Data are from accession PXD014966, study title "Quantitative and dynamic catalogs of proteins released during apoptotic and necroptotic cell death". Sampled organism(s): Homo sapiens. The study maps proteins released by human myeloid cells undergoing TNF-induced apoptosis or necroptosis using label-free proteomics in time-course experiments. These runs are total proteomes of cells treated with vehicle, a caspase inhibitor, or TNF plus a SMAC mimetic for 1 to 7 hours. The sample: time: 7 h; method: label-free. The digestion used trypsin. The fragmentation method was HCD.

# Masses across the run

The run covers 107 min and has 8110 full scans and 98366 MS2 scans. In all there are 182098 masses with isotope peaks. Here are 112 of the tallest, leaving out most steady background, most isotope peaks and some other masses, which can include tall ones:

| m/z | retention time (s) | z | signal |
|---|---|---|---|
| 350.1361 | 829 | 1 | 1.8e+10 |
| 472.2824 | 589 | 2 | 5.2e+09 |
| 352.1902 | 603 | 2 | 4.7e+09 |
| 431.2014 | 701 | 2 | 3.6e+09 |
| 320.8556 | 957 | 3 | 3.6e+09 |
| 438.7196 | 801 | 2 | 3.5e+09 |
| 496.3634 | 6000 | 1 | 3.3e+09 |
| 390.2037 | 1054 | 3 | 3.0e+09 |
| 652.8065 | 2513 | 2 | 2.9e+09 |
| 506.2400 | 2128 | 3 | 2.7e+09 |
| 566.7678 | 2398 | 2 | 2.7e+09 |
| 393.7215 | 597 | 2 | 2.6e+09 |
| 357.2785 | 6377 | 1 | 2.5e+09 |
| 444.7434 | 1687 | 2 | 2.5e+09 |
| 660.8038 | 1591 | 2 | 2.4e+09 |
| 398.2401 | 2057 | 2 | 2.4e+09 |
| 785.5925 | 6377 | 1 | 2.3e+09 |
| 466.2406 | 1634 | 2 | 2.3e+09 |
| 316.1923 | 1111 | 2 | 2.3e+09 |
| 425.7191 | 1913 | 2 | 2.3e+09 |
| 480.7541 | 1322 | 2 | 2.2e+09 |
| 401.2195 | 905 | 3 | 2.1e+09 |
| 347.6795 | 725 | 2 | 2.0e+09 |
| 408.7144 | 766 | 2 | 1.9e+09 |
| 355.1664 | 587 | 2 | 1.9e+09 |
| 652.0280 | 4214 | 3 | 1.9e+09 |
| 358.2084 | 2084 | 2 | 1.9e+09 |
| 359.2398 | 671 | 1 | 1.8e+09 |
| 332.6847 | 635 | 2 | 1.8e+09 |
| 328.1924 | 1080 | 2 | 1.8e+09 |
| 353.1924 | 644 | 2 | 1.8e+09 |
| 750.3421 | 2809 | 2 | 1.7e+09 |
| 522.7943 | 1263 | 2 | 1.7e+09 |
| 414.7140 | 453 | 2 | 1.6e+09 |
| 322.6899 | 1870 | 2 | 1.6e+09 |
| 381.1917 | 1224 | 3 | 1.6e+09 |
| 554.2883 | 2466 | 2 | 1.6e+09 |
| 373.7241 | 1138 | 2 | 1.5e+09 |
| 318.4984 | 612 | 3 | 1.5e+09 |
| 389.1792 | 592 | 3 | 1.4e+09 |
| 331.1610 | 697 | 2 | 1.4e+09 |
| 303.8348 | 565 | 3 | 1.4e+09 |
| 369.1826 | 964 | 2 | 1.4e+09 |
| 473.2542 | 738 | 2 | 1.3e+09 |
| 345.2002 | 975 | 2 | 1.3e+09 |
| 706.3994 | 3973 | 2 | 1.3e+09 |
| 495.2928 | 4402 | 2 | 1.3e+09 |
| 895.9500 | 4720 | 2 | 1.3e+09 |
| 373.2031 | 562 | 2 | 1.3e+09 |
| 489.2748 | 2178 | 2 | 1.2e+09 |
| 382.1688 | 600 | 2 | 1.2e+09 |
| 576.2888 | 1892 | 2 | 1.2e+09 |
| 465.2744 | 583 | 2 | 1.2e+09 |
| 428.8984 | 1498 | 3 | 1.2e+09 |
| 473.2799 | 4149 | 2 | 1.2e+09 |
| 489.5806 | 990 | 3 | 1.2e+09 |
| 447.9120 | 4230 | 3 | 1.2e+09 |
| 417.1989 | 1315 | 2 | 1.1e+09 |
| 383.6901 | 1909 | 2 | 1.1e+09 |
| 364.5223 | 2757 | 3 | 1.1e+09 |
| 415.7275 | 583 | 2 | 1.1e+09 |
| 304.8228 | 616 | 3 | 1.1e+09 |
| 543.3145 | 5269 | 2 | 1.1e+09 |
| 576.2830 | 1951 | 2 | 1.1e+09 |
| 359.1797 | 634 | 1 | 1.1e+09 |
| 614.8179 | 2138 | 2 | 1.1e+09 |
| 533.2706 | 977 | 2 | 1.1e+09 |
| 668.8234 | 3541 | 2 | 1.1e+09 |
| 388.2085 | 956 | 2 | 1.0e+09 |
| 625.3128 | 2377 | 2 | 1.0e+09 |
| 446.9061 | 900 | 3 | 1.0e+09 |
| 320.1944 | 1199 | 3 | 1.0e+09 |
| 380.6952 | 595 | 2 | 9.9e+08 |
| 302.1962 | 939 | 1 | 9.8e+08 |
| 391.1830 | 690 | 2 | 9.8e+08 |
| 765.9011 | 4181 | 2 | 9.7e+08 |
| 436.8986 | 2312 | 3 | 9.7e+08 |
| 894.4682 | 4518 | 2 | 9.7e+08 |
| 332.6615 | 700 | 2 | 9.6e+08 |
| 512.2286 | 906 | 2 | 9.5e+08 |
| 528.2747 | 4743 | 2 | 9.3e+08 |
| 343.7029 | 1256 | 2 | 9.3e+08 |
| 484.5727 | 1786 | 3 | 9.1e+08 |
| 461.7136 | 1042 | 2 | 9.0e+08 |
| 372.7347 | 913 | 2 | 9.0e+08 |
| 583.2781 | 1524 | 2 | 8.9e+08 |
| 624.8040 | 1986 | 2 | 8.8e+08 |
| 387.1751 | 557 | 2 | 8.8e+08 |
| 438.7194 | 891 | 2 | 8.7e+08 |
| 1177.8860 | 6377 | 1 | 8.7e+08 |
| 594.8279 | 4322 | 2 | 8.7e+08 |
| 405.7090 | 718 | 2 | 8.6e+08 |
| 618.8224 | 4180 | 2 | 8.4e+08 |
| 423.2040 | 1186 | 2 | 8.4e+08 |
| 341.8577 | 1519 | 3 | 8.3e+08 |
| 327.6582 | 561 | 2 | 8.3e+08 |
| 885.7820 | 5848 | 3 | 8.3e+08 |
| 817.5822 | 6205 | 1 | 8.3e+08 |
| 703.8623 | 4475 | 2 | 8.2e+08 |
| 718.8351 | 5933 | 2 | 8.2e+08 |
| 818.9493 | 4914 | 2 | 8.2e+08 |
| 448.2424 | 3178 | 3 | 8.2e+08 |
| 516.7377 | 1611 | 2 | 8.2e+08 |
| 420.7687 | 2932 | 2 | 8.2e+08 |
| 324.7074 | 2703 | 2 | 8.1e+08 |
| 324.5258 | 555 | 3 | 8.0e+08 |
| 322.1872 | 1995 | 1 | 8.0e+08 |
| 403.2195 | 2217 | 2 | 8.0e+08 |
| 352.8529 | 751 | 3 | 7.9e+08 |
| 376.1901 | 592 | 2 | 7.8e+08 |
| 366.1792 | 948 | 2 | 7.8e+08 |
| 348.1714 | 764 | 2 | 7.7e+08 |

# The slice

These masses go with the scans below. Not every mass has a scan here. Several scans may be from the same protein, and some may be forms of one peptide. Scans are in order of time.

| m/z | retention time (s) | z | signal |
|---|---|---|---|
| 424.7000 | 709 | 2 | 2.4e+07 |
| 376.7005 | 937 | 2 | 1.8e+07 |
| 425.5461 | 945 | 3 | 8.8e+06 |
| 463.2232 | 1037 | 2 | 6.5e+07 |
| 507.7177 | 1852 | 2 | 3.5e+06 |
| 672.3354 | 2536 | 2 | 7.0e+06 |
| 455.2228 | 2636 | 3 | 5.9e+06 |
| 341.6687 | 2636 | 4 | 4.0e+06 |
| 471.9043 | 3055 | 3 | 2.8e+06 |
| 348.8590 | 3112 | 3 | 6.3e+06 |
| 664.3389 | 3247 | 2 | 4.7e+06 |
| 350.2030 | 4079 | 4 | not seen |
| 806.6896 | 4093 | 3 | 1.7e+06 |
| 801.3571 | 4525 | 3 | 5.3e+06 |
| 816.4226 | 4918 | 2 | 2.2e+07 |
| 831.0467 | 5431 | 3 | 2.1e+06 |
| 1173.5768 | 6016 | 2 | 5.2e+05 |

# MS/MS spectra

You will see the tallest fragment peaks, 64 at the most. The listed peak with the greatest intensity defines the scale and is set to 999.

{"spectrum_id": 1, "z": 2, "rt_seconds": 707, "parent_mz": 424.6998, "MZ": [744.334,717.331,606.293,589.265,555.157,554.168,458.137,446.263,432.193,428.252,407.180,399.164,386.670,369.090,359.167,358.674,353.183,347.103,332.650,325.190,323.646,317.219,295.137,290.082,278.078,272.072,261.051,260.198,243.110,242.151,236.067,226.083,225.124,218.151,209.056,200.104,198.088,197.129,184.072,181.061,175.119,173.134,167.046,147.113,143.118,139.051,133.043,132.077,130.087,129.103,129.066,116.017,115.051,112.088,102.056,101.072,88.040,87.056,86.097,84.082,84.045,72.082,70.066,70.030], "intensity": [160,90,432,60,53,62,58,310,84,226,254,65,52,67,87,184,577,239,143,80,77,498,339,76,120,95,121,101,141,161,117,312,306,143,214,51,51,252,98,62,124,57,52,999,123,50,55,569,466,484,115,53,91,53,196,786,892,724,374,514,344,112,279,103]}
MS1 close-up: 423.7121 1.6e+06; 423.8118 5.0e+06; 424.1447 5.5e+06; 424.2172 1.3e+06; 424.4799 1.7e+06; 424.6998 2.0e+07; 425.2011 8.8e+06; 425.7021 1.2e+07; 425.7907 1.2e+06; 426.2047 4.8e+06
Possible sequences:
* NQC[Carbamidomethyl]EGIK - confident
Source protein: Exportin-1 (XPO1, O14980)
Marked peaks: y1 = 147.113 | y2 = 260.198 | y3 = 317.219 | y4 = 446.263 | y5 = 606.293 | b2 = 243.110 | y1-H2O = 129.103 | y1-NH3 = 130.087 | y4-H2O = 428.252 | y5-NH3 = 589.265 | y5-NH3++ = 295.137 | y6-NH3 = 717.331 | y6-H2O++ = 358.674 | y6-NH3++ = 359.167 | b2-NH3 = 226.083 | a1 = 87.056 | internal C[Carbamidomethyl]EG = 347.103 | imm. E-H2O = 84.045 | imm. K-NH3 = 84.082 | imm. L/I = 86.097 | imm. Q = 101.072 | imm. E = 102.056 | imm. C(cam) = 133.043

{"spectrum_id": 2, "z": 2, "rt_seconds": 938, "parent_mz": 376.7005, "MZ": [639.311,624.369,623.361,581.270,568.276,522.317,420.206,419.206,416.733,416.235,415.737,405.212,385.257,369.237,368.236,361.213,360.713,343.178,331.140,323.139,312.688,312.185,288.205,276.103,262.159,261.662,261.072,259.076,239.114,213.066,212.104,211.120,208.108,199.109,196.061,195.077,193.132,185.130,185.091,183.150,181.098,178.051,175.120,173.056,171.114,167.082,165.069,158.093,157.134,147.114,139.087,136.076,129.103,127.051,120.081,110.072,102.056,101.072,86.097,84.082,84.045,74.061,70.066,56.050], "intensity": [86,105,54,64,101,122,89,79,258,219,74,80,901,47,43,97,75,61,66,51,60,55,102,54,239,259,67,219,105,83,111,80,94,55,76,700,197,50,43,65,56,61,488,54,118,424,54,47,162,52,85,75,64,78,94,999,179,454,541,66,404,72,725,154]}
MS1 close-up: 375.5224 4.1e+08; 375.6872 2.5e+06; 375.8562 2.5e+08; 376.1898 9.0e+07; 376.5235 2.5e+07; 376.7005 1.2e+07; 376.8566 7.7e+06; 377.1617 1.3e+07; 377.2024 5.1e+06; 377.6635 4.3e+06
Possible sequences:
* LAYSNGK - fairly confident
Source protein: Exportin-1 (XPO1, O14980)
Marked peaks: y1 = 147.114 | y4 = 405.212 | y5 = 568.276 | y6 = 639.311 | b2 = 185.130 | y1-H2O = 129.103 | a2 = 157.134 | imm. K-NH3 = 84.082 | imm. L/I = 86.097 | imm. Y = 136.076

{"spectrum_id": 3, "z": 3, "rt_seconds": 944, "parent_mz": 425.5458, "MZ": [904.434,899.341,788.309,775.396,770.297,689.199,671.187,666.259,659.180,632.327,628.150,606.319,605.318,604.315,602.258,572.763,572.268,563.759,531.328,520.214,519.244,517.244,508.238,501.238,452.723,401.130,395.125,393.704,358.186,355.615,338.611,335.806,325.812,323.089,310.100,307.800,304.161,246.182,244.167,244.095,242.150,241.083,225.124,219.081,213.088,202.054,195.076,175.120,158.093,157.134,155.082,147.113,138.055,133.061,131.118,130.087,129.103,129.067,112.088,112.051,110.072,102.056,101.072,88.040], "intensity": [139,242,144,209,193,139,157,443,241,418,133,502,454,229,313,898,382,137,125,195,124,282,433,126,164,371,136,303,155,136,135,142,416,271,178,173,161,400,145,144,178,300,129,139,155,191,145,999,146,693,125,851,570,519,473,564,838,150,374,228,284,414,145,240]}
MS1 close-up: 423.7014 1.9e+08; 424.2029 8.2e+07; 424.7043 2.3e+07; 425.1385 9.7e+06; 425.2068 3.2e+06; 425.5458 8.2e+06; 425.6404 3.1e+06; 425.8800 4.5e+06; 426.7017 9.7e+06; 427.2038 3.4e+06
Possible sequences:
* LQEEEDREVK - confident
Source protein: Ras association domain-containing protein 2 (RASSF2, P50749)
Marked peaks: y1 = 147.113 | y2 = 246.182 | y4 = 531.328 | y6 = 775.396 | y7 = 904.434 | y7++ = 452.723 | y8++ = 517.244 | b2 = 242.150 | y1-H2O = 129.103 | y1-NH3 = 130.087 | y8-H2O++ = 508.238 | y9-H2O++ = 572.268 | y9-NH3++ = 572.763 | b2-NH3 = 225.124 | imm. D = 88.040 | imm. Q = 101.072 | imm. E = 102.056 | imm. R-NH3 = 112.088

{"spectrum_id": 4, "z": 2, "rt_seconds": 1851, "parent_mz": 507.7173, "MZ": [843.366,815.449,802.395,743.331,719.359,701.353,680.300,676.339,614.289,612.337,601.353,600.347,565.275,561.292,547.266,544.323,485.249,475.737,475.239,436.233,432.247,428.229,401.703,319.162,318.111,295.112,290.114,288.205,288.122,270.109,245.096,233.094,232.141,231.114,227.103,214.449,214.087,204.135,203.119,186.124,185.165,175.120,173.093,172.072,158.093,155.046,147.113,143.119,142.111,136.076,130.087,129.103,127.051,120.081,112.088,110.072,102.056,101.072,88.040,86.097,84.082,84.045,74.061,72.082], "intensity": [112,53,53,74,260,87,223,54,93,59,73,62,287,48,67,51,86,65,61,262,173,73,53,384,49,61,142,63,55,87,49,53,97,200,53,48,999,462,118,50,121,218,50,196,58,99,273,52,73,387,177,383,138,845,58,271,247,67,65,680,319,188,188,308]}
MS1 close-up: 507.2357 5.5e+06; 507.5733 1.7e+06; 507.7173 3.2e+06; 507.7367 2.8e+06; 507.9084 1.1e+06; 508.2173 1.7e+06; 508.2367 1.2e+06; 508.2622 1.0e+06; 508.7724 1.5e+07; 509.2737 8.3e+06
Possible sequences:
* GNYDEGFGR - confident
Source protein: LIM domain-containing protein 2 (LIMD2, Q9BT23)
Marked peaks: y1 = 175.120 | y2 = 232.141 | y4 = 436.233 | y5 = 565.275 | y6 = 680.300 | y7 = 843.366 | b2 = 172.072 | y1-NH3 = 158.093 | y5-H2O = 547.266 | b2-NH3 = 155.046 | b3-NH3 = 318.111 | imm. E-H2O = 84.045 | imm. D = 88.040 | imm. E = 102.056 | imm. R-NH3 = 112.088 | imm. F = 120.081 | imm. Y = 136.076

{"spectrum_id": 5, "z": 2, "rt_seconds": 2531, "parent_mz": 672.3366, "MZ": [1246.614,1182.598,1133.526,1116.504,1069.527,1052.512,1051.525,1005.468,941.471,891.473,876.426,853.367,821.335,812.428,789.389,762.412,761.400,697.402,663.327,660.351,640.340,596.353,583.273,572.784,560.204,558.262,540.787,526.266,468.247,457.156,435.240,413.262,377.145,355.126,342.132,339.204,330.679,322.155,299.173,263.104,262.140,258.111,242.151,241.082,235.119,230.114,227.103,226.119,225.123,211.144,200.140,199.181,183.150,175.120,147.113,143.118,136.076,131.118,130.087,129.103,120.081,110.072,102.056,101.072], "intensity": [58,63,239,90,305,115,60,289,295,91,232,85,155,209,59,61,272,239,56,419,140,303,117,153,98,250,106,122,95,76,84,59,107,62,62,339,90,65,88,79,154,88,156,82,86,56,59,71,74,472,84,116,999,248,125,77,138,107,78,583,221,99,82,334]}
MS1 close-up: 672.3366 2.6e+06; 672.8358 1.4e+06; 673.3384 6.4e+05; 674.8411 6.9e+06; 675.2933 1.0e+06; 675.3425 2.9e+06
Possible sequences:
* PLQEDTPQLM[Oxidation]R - confident
Source protein: Ras association domain-containing protein 2 (RASSF2, P50749)
Marked peaks: y1 = 175.120 | y2 = 322.155 | y3 = 435.240 | y5 = 660.351 | y5++ = 330.679 | y6 = 761.400 | y7 = 876.426 | y8 = 1005.468 | y9 = 1133.526 | y10 = 1246.614 | b2 = 211.144 | b3 = 339.204 | b4 = 468.247 | b5 = 583.273 | y5-CH4SO = 596.353 | y6-CH4SO = 697.402 | y7-CH4SO = 812.428 | y8-CH4SO = 941.471 | y9-CH4SO = 1069.527 | y9-NH3 = 1116.504 | y9-H2O++ = 558.262 | a2 = 183.150 | precursor-CH4SO++ = 640.340 | precursor-H2O++ = 663.327 | internal PQ = 226.119 | internal QE-CO = 230.114 | internal LQ = 242.151 | internal QE = 258.111 | imm. Q = 101.072 | imm. E = 102.056

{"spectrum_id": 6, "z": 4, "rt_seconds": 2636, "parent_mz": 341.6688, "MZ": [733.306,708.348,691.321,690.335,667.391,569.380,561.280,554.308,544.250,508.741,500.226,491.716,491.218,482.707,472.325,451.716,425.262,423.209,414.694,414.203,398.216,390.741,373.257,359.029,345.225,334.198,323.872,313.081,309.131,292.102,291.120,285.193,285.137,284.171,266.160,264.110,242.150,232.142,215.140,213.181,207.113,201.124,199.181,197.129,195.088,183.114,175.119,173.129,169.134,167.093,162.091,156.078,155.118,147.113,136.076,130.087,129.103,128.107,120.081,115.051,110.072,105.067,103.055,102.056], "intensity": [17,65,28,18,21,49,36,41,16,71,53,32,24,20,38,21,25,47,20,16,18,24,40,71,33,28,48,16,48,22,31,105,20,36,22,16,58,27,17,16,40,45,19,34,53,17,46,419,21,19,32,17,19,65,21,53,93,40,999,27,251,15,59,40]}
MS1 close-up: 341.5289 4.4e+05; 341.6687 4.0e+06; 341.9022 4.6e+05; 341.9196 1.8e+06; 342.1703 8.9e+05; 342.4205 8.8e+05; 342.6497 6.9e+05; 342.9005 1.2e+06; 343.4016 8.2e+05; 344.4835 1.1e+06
Possible sequences:
* FSINGHFYNHK - confident
Source protein: Ras association domain-containing protein 2 (RASSF2, P50749) (or a close relative)
Marked peaks: y1 = 147.113 | y2 = 284.171 | y3 = 398.216 | y4 = 561.280 | y5 = 708.348 | y6++ = 423.209 | y7++ = 451.716 | y8++ = 508.741 | y1-H2O = 129.103 | y1-NH3 = 130.087 | y2-H2O = 266.160 | y4-NH3 = 544.250 | y5-NH3 = 691.321 | y6-NH3++ = 414.694 | y8-NH3++ = 500.226 | a2 = 207.113 | internal GH-CO = 167.093 | internal SI-CO = 173.129 | internal SI-H2O = 183.114 | internal GH = 195.088 | internal SI = 201.124 | internal HF = 285.137 | internal NGH = 309.131 | imm. H = 110.072 | imm. F = 120.081 | imm. Y = 136.076

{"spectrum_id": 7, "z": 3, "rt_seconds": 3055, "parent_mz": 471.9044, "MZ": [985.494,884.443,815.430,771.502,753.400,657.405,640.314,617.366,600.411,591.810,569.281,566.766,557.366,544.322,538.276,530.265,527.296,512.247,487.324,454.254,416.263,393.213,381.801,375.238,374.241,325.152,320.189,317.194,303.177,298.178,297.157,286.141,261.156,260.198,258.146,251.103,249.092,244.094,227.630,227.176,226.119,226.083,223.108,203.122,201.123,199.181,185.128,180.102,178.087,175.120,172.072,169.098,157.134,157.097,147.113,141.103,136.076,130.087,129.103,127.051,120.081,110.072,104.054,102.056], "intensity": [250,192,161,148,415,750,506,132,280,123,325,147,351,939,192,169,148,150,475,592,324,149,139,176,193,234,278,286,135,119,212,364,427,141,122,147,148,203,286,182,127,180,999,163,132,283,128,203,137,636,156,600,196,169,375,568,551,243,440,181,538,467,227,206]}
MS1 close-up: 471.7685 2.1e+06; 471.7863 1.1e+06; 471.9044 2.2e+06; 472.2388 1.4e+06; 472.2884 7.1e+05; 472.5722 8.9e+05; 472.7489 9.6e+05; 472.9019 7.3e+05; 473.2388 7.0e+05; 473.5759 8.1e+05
Possible sequences:
* PAIM[Oxidation]TMLADHAAR - confident
Source protein: Exportin-1 (XPO1, O14980)
Marked peaks: y1 = 175.120 | y3 = 317.194 | y4 = 454.254 | y4++ = 227.630 | y5 = 569.281 | y6 = 640.314 | y7 = 753.400 | y8 = 884.443 | y9 = 985.494 | y10++ = 566.766 | b2 = 169.098 | b5 = 530.265 | a2 = 141.103 | imm. M = 104.054 | imm. H = 110.072

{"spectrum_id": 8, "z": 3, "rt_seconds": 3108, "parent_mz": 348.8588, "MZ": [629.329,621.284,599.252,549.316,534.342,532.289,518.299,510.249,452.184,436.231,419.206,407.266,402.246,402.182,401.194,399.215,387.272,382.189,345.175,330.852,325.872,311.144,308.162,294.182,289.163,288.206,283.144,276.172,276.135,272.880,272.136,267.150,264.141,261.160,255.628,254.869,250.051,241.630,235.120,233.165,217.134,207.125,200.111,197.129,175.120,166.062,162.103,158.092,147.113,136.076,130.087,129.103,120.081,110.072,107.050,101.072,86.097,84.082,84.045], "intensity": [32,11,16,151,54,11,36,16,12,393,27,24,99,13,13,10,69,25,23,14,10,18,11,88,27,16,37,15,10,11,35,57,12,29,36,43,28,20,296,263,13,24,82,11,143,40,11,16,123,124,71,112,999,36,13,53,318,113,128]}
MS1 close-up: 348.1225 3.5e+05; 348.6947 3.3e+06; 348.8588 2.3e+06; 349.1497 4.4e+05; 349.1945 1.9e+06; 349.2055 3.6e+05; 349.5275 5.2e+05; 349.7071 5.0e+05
Possible sequences:
* PHFQQLFK - confident
Source protein: LIM domain-containing protein 2 (LIMD2, Q9BT23)
Marked peaks: y1 = 147.113 | y2 = 294.182 | y3 = 407.266 | b2 = 235.120 | b3 = 382.189 | b4 = 510.249 | b4++ = 255.628 | y1-H2O = 129.103 | y1-NH3 = 130.087 | y2-H2O = 276.172 | y4-NH3 = 518.299 | b5-NH3 = 621.284 | b5-NH3++ = 311.144 | a2 = 207.125 | internal LF-CO = 233.165 | internal LF = 261.160 | internal FQ = 276.135 | imm. Q-NH3 = 84.045 | imm. K-NH3 = 84.082 | imm. L/I = 86.097 | imm. Q = 101.072 | imm. H = 110.072 | imm. F = 120.081

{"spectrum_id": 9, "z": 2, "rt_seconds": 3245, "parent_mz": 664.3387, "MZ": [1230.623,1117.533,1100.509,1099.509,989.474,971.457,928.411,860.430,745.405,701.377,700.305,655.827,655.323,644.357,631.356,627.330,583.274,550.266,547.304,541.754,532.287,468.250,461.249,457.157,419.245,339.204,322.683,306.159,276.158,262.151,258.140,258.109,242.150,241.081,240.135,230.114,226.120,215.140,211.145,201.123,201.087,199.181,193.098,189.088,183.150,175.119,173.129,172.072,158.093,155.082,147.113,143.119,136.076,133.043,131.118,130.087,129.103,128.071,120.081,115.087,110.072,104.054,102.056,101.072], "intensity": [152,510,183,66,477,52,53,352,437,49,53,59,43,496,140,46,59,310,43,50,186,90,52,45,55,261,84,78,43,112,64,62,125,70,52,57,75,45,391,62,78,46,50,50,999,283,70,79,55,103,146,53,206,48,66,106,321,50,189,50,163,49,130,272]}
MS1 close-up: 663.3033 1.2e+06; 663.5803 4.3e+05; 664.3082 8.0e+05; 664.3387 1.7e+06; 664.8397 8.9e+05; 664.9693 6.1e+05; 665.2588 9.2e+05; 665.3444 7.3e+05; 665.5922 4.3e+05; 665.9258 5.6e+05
Compared with scan 5, this peptide measures about 16.00 Da lighter. Shared peaks include that scan's b2, b3, b4, b5 and y1. Moved by the same mass, divided by the ion's charge: scan 5's y2 to 306.159, y3 to 419.245, y5 to 644.357, y5++ to 322.683, y6 to 745.405.
Possible sequences:
* PLQEDTPQLMR - confident
Source protein: Ras association domain-containing protein 2 (RASSF2, P50749)
Marked peaks: y1 = 175.119 | y2 = 306.159 | y3 = 419.245 | y4 = 547.304 | y5 = 644.357 | y5++ = 322.683 | y6 = 745.405 | y7 = 860.430 | y8 = 989.474 | y9 = 1117.533 | y10 = 1230.623 | b2 = 211.145 | b3 = 339.204 | b4 = 468.250 | b5 = 583.274 | y1-NH3 = 158.093 | y5-NH3 = 627.330 | y8-H2O = 971.457 | y9-NH3 = 1100.509 | y9-H2O++ = 550.266 | a2 = 183.150 | precursor-NH3++ = 655.827 | internal PQ = 226.120 | internal QE-CO = 230.114 | internal LQ = 242.150 | internal QE = 258.109 | imm. Q = 101.072 | imm. E = 102.056 | imm. M = 104.054

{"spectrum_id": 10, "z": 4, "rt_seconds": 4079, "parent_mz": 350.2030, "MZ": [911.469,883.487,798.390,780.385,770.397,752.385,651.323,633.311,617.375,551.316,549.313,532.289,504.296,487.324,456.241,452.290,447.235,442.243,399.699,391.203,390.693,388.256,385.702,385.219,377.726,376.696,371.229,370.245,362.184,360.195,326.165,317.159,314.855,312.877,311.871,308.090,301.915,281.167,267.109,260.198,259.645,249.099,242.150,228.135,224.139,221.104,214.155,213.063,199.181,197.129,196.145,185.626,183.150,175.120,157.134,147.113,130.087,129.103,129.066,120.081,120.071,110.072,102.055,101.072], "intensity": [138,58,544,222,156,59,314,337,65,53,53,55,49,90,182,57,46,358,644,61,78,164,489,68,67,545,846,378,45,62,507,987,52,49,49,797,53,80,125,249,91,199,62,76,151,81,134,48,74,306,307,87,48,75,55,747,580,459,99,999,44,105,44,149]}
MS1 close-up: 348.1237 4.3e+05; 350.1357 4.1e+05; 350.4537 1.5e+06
Possible sequences:
* EHLRDFLVQIK - confident
Source protein: Exportin-1 (XPO1, O14980)
Marked peaks: y1 = 147.113 | y2 = 260.198 | y3 = 388.256 | y4 = 487.324 | b2 = 267.109 | b5 = 651.323 | b5++ = 326.165 | b6 = 798.390 | b6++ = 399.699 | b7 = 911.469 | b7++ = 456.241 | y1-H2O = 129.103 | y1-NH3 = 130.087 | y3-H2O = 370.245 | y3-NH3 = 371.229 | b2-H2O = 249.099 | b3-H2O = 362.184 | b4-H2O++ = 259.645 | b5-H2O = 633.311 | b5-H2O++ = 317.159 | b6-H2O = 780.385 | b6-H2O++ = 390.693 | b7-H2O++ = 447.235 | a1 = 102.055 | a6 = 770.397 | internal QI-CO = 214.155 | internal VQ = 228.135 | internal QI = 242.150 | internal LRD = 385.219 | internal LRDF = 532.289 | imm. Q = 101.072 | imm. H = 110.072 | imm. F = 120.081

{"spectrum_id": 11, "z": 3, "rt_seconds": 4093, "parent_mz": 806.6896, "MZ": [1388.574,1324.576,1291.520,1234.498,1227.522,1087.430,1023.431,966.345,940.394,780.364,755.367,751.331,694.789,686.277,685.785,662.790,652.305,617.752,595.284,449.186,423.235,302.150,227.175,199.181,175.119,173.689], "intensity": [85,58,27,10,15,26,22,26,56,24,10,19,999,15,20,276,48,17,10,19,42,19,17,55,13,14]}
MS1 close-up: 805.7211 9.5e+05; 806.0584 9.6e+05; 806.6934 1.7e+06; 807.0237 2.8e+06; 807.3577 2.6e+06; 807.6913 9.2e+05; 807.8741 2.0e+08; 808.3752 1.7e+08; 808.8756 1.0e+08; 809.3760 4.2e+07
Possible sequences:
* RQM[Oxidation]SVPGIFNPHEIPEEM[Oxidation]C[Carbamidomethyl]D - tentative
Source protein: Exportin-1 (XPO1, O14980), if the peptide is right
Marked peaks: b13++ = 755.367

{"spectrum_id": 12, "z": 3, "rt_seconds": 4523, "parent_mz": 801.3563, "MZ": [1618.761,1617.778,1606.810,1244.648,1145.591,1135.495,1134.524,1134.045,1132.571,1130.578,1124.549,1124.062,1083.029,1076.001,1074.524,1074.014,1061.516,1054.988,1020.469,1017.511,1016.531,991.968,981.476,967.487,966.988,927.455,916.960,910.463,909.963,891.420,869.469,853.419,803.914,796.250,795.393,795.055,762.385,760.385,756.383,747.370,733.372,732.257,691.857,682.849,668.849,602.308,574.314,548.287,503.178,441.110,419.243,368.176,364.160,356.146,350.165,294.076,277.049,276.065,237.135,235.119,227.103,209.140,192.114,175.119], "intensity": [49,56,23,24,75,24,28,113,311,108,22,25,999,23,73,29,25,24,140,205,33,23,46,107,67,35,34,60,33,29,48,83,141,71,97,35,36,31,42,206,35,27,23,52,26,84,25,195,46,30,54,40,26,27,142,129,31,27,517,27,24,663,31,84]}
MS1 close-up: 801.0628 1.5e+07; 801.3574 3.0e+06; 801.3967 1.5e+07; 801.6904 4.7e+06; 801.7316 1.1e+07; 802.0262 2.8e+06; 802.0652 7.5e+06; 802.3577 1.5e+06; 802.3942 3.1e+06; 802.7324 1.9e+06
Possible sequences:
* RQMSVPGIFNPHEIPEEM[Oxidation]C[Carbamidomethyl]D - confident
Source protein: Exportin-1 (XPO1, O14980)
Marked peaks: y2 = 294.076 | y3 = 441.110 | y6 = 796.250 | b5 = 602.308 | b7 = 756.383 | b8 = 869.469 | b9 = 1016.531 | b10 = 1130.578 | b12++ = 682.849 | b13++ = 747.370 | b14 = 1606.810 | b14++ = 803.914 | b16++ = 916.960 | b17++ = 981.476 | y2-H2O = 276.065 | b14-NH3++ = 795.393 | a5 = 574.314

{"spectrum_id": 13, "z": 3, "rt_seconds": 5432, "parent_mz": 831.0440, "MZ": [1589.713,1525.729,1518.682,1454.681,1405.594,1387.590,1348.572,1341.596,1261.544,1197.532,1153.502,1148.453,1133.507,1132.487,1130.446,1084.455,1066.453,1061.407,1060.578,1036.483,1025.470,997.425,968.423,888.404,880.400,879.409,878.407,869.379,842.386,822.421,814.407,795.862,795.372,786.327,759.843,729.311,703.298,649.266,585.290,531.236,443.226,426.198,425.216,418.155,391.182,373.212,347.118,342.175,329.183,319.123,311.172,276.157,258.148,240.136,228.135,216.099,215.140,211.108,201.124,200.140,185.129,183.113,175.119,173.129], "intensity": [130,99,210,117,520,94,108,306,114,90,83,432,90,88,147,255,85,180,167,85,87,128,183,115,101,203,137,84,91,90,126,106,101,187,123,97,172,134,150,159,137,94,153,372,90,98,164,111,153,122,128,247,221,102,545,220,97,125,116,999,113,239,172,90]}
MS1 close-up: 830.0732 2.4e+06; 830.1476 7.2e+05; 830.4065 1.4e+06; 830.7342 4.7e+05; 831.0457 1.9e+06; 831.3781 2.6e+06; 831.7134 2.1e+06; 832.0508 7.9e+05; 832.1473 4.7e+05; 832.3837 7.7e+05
Possible sequences:
* NLNTLC[Carbamidomethyl]WAIGSISGAM[Oxidation]HEEDEK - confident
Source protein: Exportin-1 (XPO1, O14980)
Marked peaks: y2 = 276.157 | y3 = 391.182 | y5 = 649.266 | y6 = 786.327 | y9 = 1061.407 | y10 = 1148.453 | y11 = 1261.544 | y12 = 1348.572 | y13 = 1405.594 | y13++ = 703.298 | y14 = 1518.682 | y14++ = 759.843 | y15 = 1589.713 | y15++ = 795.372 | y16++ = 888.404 | y17++ = 968.423 | y20++ = 1132.487 | b2 = 228.135 | b3 = 342.175 | b4 = 443.226 | y2-H2O = 258.148 | y9-CH4SO = 997.425 | y10-CH4SO = 1084.455 | y10-H2O = 1130.446 | y13-CH4SO = 1341.596 | y13-H2O = 1387.590 | y14-CH4SO = 1454.681 | y16-H2O++ = 879.409 | b2-NH3 = 211.108 | b4-H2O = 425.216 | b4-NH3 = 426.198 | a2 = 200.140 | internal SI-CO = 173.129 | internal SI-H2O = 183.113 | internal AI = 185.129 | internal SI = 201.124 | internal TL = 215.140 | internal NT = 216.099 | internal LNT-H2O = 311.172 | internal C[Carbamidomethyl]W-CO = 319.123 | internal LNT = 329.183 | internal C[Carbamidomethyl]W = 347.118 | internal C[Carbamidomethyl]WA = 418.155 | internal LC[Carbamidomethyl]WA = 531.236

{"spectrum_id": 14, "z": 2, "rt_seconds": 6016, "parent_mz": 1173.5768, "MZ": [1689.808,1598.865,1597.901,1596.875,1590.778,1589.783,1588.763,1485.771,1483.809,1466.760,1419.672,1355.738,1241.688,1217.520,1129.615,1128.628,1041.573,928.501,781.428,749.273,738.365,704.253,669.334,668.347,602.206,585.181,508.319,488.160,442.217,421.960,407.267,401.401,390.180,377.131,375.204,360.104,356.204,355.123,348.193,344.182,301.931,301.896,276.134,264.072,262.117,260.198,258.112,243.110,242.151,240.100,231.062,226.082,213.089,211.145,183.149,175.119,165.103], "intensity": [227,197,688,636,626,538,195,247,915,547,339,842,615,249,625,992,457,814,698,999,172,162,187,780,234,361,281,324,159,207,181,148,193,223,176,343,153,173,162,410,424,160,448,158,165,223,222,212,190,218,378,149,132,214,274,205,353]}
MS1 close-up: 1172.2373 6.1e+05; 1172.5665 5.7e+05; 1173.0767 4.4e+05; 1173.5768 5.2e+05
Possible sequences:
* DDEQNFIQNLSLFLC[Carbamidomethyl]TFLK as its M+1 isotope - confident
Source protein: Exportin-1 (XPO1, O14980)
Marked peaks: y2 = 260.198 | y3 = 407.267 | y4 = 508.319 | y5 = 668.347 | y6 = 781.428 | y7 = 928.501 | y8 = 1041.573 | y9 = 1128.628 | y10 = 1241.688 | y11 = 1355.738 | y12 = 1483.809 | y13 = 1596.875 | b2 = 231.062 | b3 = 360.104 | b4 = 488.160 | b5 = 602.206 | b6 = 749.273 | b10 = 1217.520 | y12-NH3 = 1466.760 | b5-NH3 = 585.181 | internal IQ = 242.151 | internal QN = 243.110 | internal NF = 262.117 | internal SLF = 348.193 | internal NFI = 375.204 | internal QNF = 390.180

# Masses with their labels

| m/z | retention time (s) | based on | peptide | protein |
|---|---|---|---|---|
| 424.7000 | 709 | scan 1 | NQC[Carbamidomethyl]EGIK | XPO1 |
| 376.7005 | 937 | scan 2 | LAYSNGK | XPO1 |
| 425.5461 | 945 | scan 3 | LQEEEDREVK | RASSF2 |
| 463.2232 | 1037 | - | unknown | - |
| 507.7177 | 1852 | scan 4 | GNYDEGFGR | LIMD2 |
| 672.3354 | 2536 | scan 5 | PLQEDTPQLM[Oxidation]R | RASSF2 |
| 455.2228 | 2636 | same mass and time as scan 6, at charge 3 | FSINGHFYNHK | RASSF2 (or a close relative) |
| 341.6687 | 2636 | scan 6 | FSINGHFYNHK | RASSF2 (or a close relative) |
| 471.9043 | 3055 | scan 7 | PAIM[Oxidation]TMLADHAAR | XPO1 |
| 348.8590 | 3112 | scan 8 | PHFQQLFK | LIMD2 |
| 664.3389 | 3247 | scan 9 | PLQEDTPQLMR | RASSF2 |
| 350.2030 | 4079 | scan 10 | EHLRDFLVQIK | XPO1 |
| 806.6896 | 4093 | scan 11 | RQM[Oxidation]SVPGIFNPHEIPEEM[Oxidation]C[Carbamidomethyl]D (uncertain) | XPO1, if the peptide is right |
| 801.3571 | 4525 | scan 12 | RQMSVPGIFNPHEIPEEM[Oxidation]C[Carbamidomethyl]D | XPO1 |
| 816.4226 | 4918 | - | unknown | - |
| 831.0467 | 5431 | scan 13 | NLNTLC[Carbamidomethyl]WAIGSISGAM[Oxidation]HEEDEK | XPO1 |
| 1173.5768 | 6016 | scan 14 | DDEQNFIQNLSLFLC[Carbamidomethyl]TFLK as its M+1 isotope | XPO1 |

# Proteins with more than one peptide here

- Scans 1, 2, 7, 10, 12, 13 and 14: 7 peptides of Exportin-1 (XPO1, O14980). These scans cover residues 2-14, 97-103, 306-331, 493-514, 1013-1023 and 1052-1071 of its 1071 residues. Scan 11 may belong here too.
- Scans 3, 5, 6 and 9: 3 peptides of Ras association domain-containing protein 2 (RASSF2, P50749). These scans cover residues 132-142, 169-179 and 290-299 of its 326 residues. 1 of the peptides could also come from a close relative.
- Scans 4 and 8: 2 peptides of LIM domain-containing protein 2 (LIMD2, Q9BT23). These scans cover residues 90-97 and 100-108 of its 127 residues.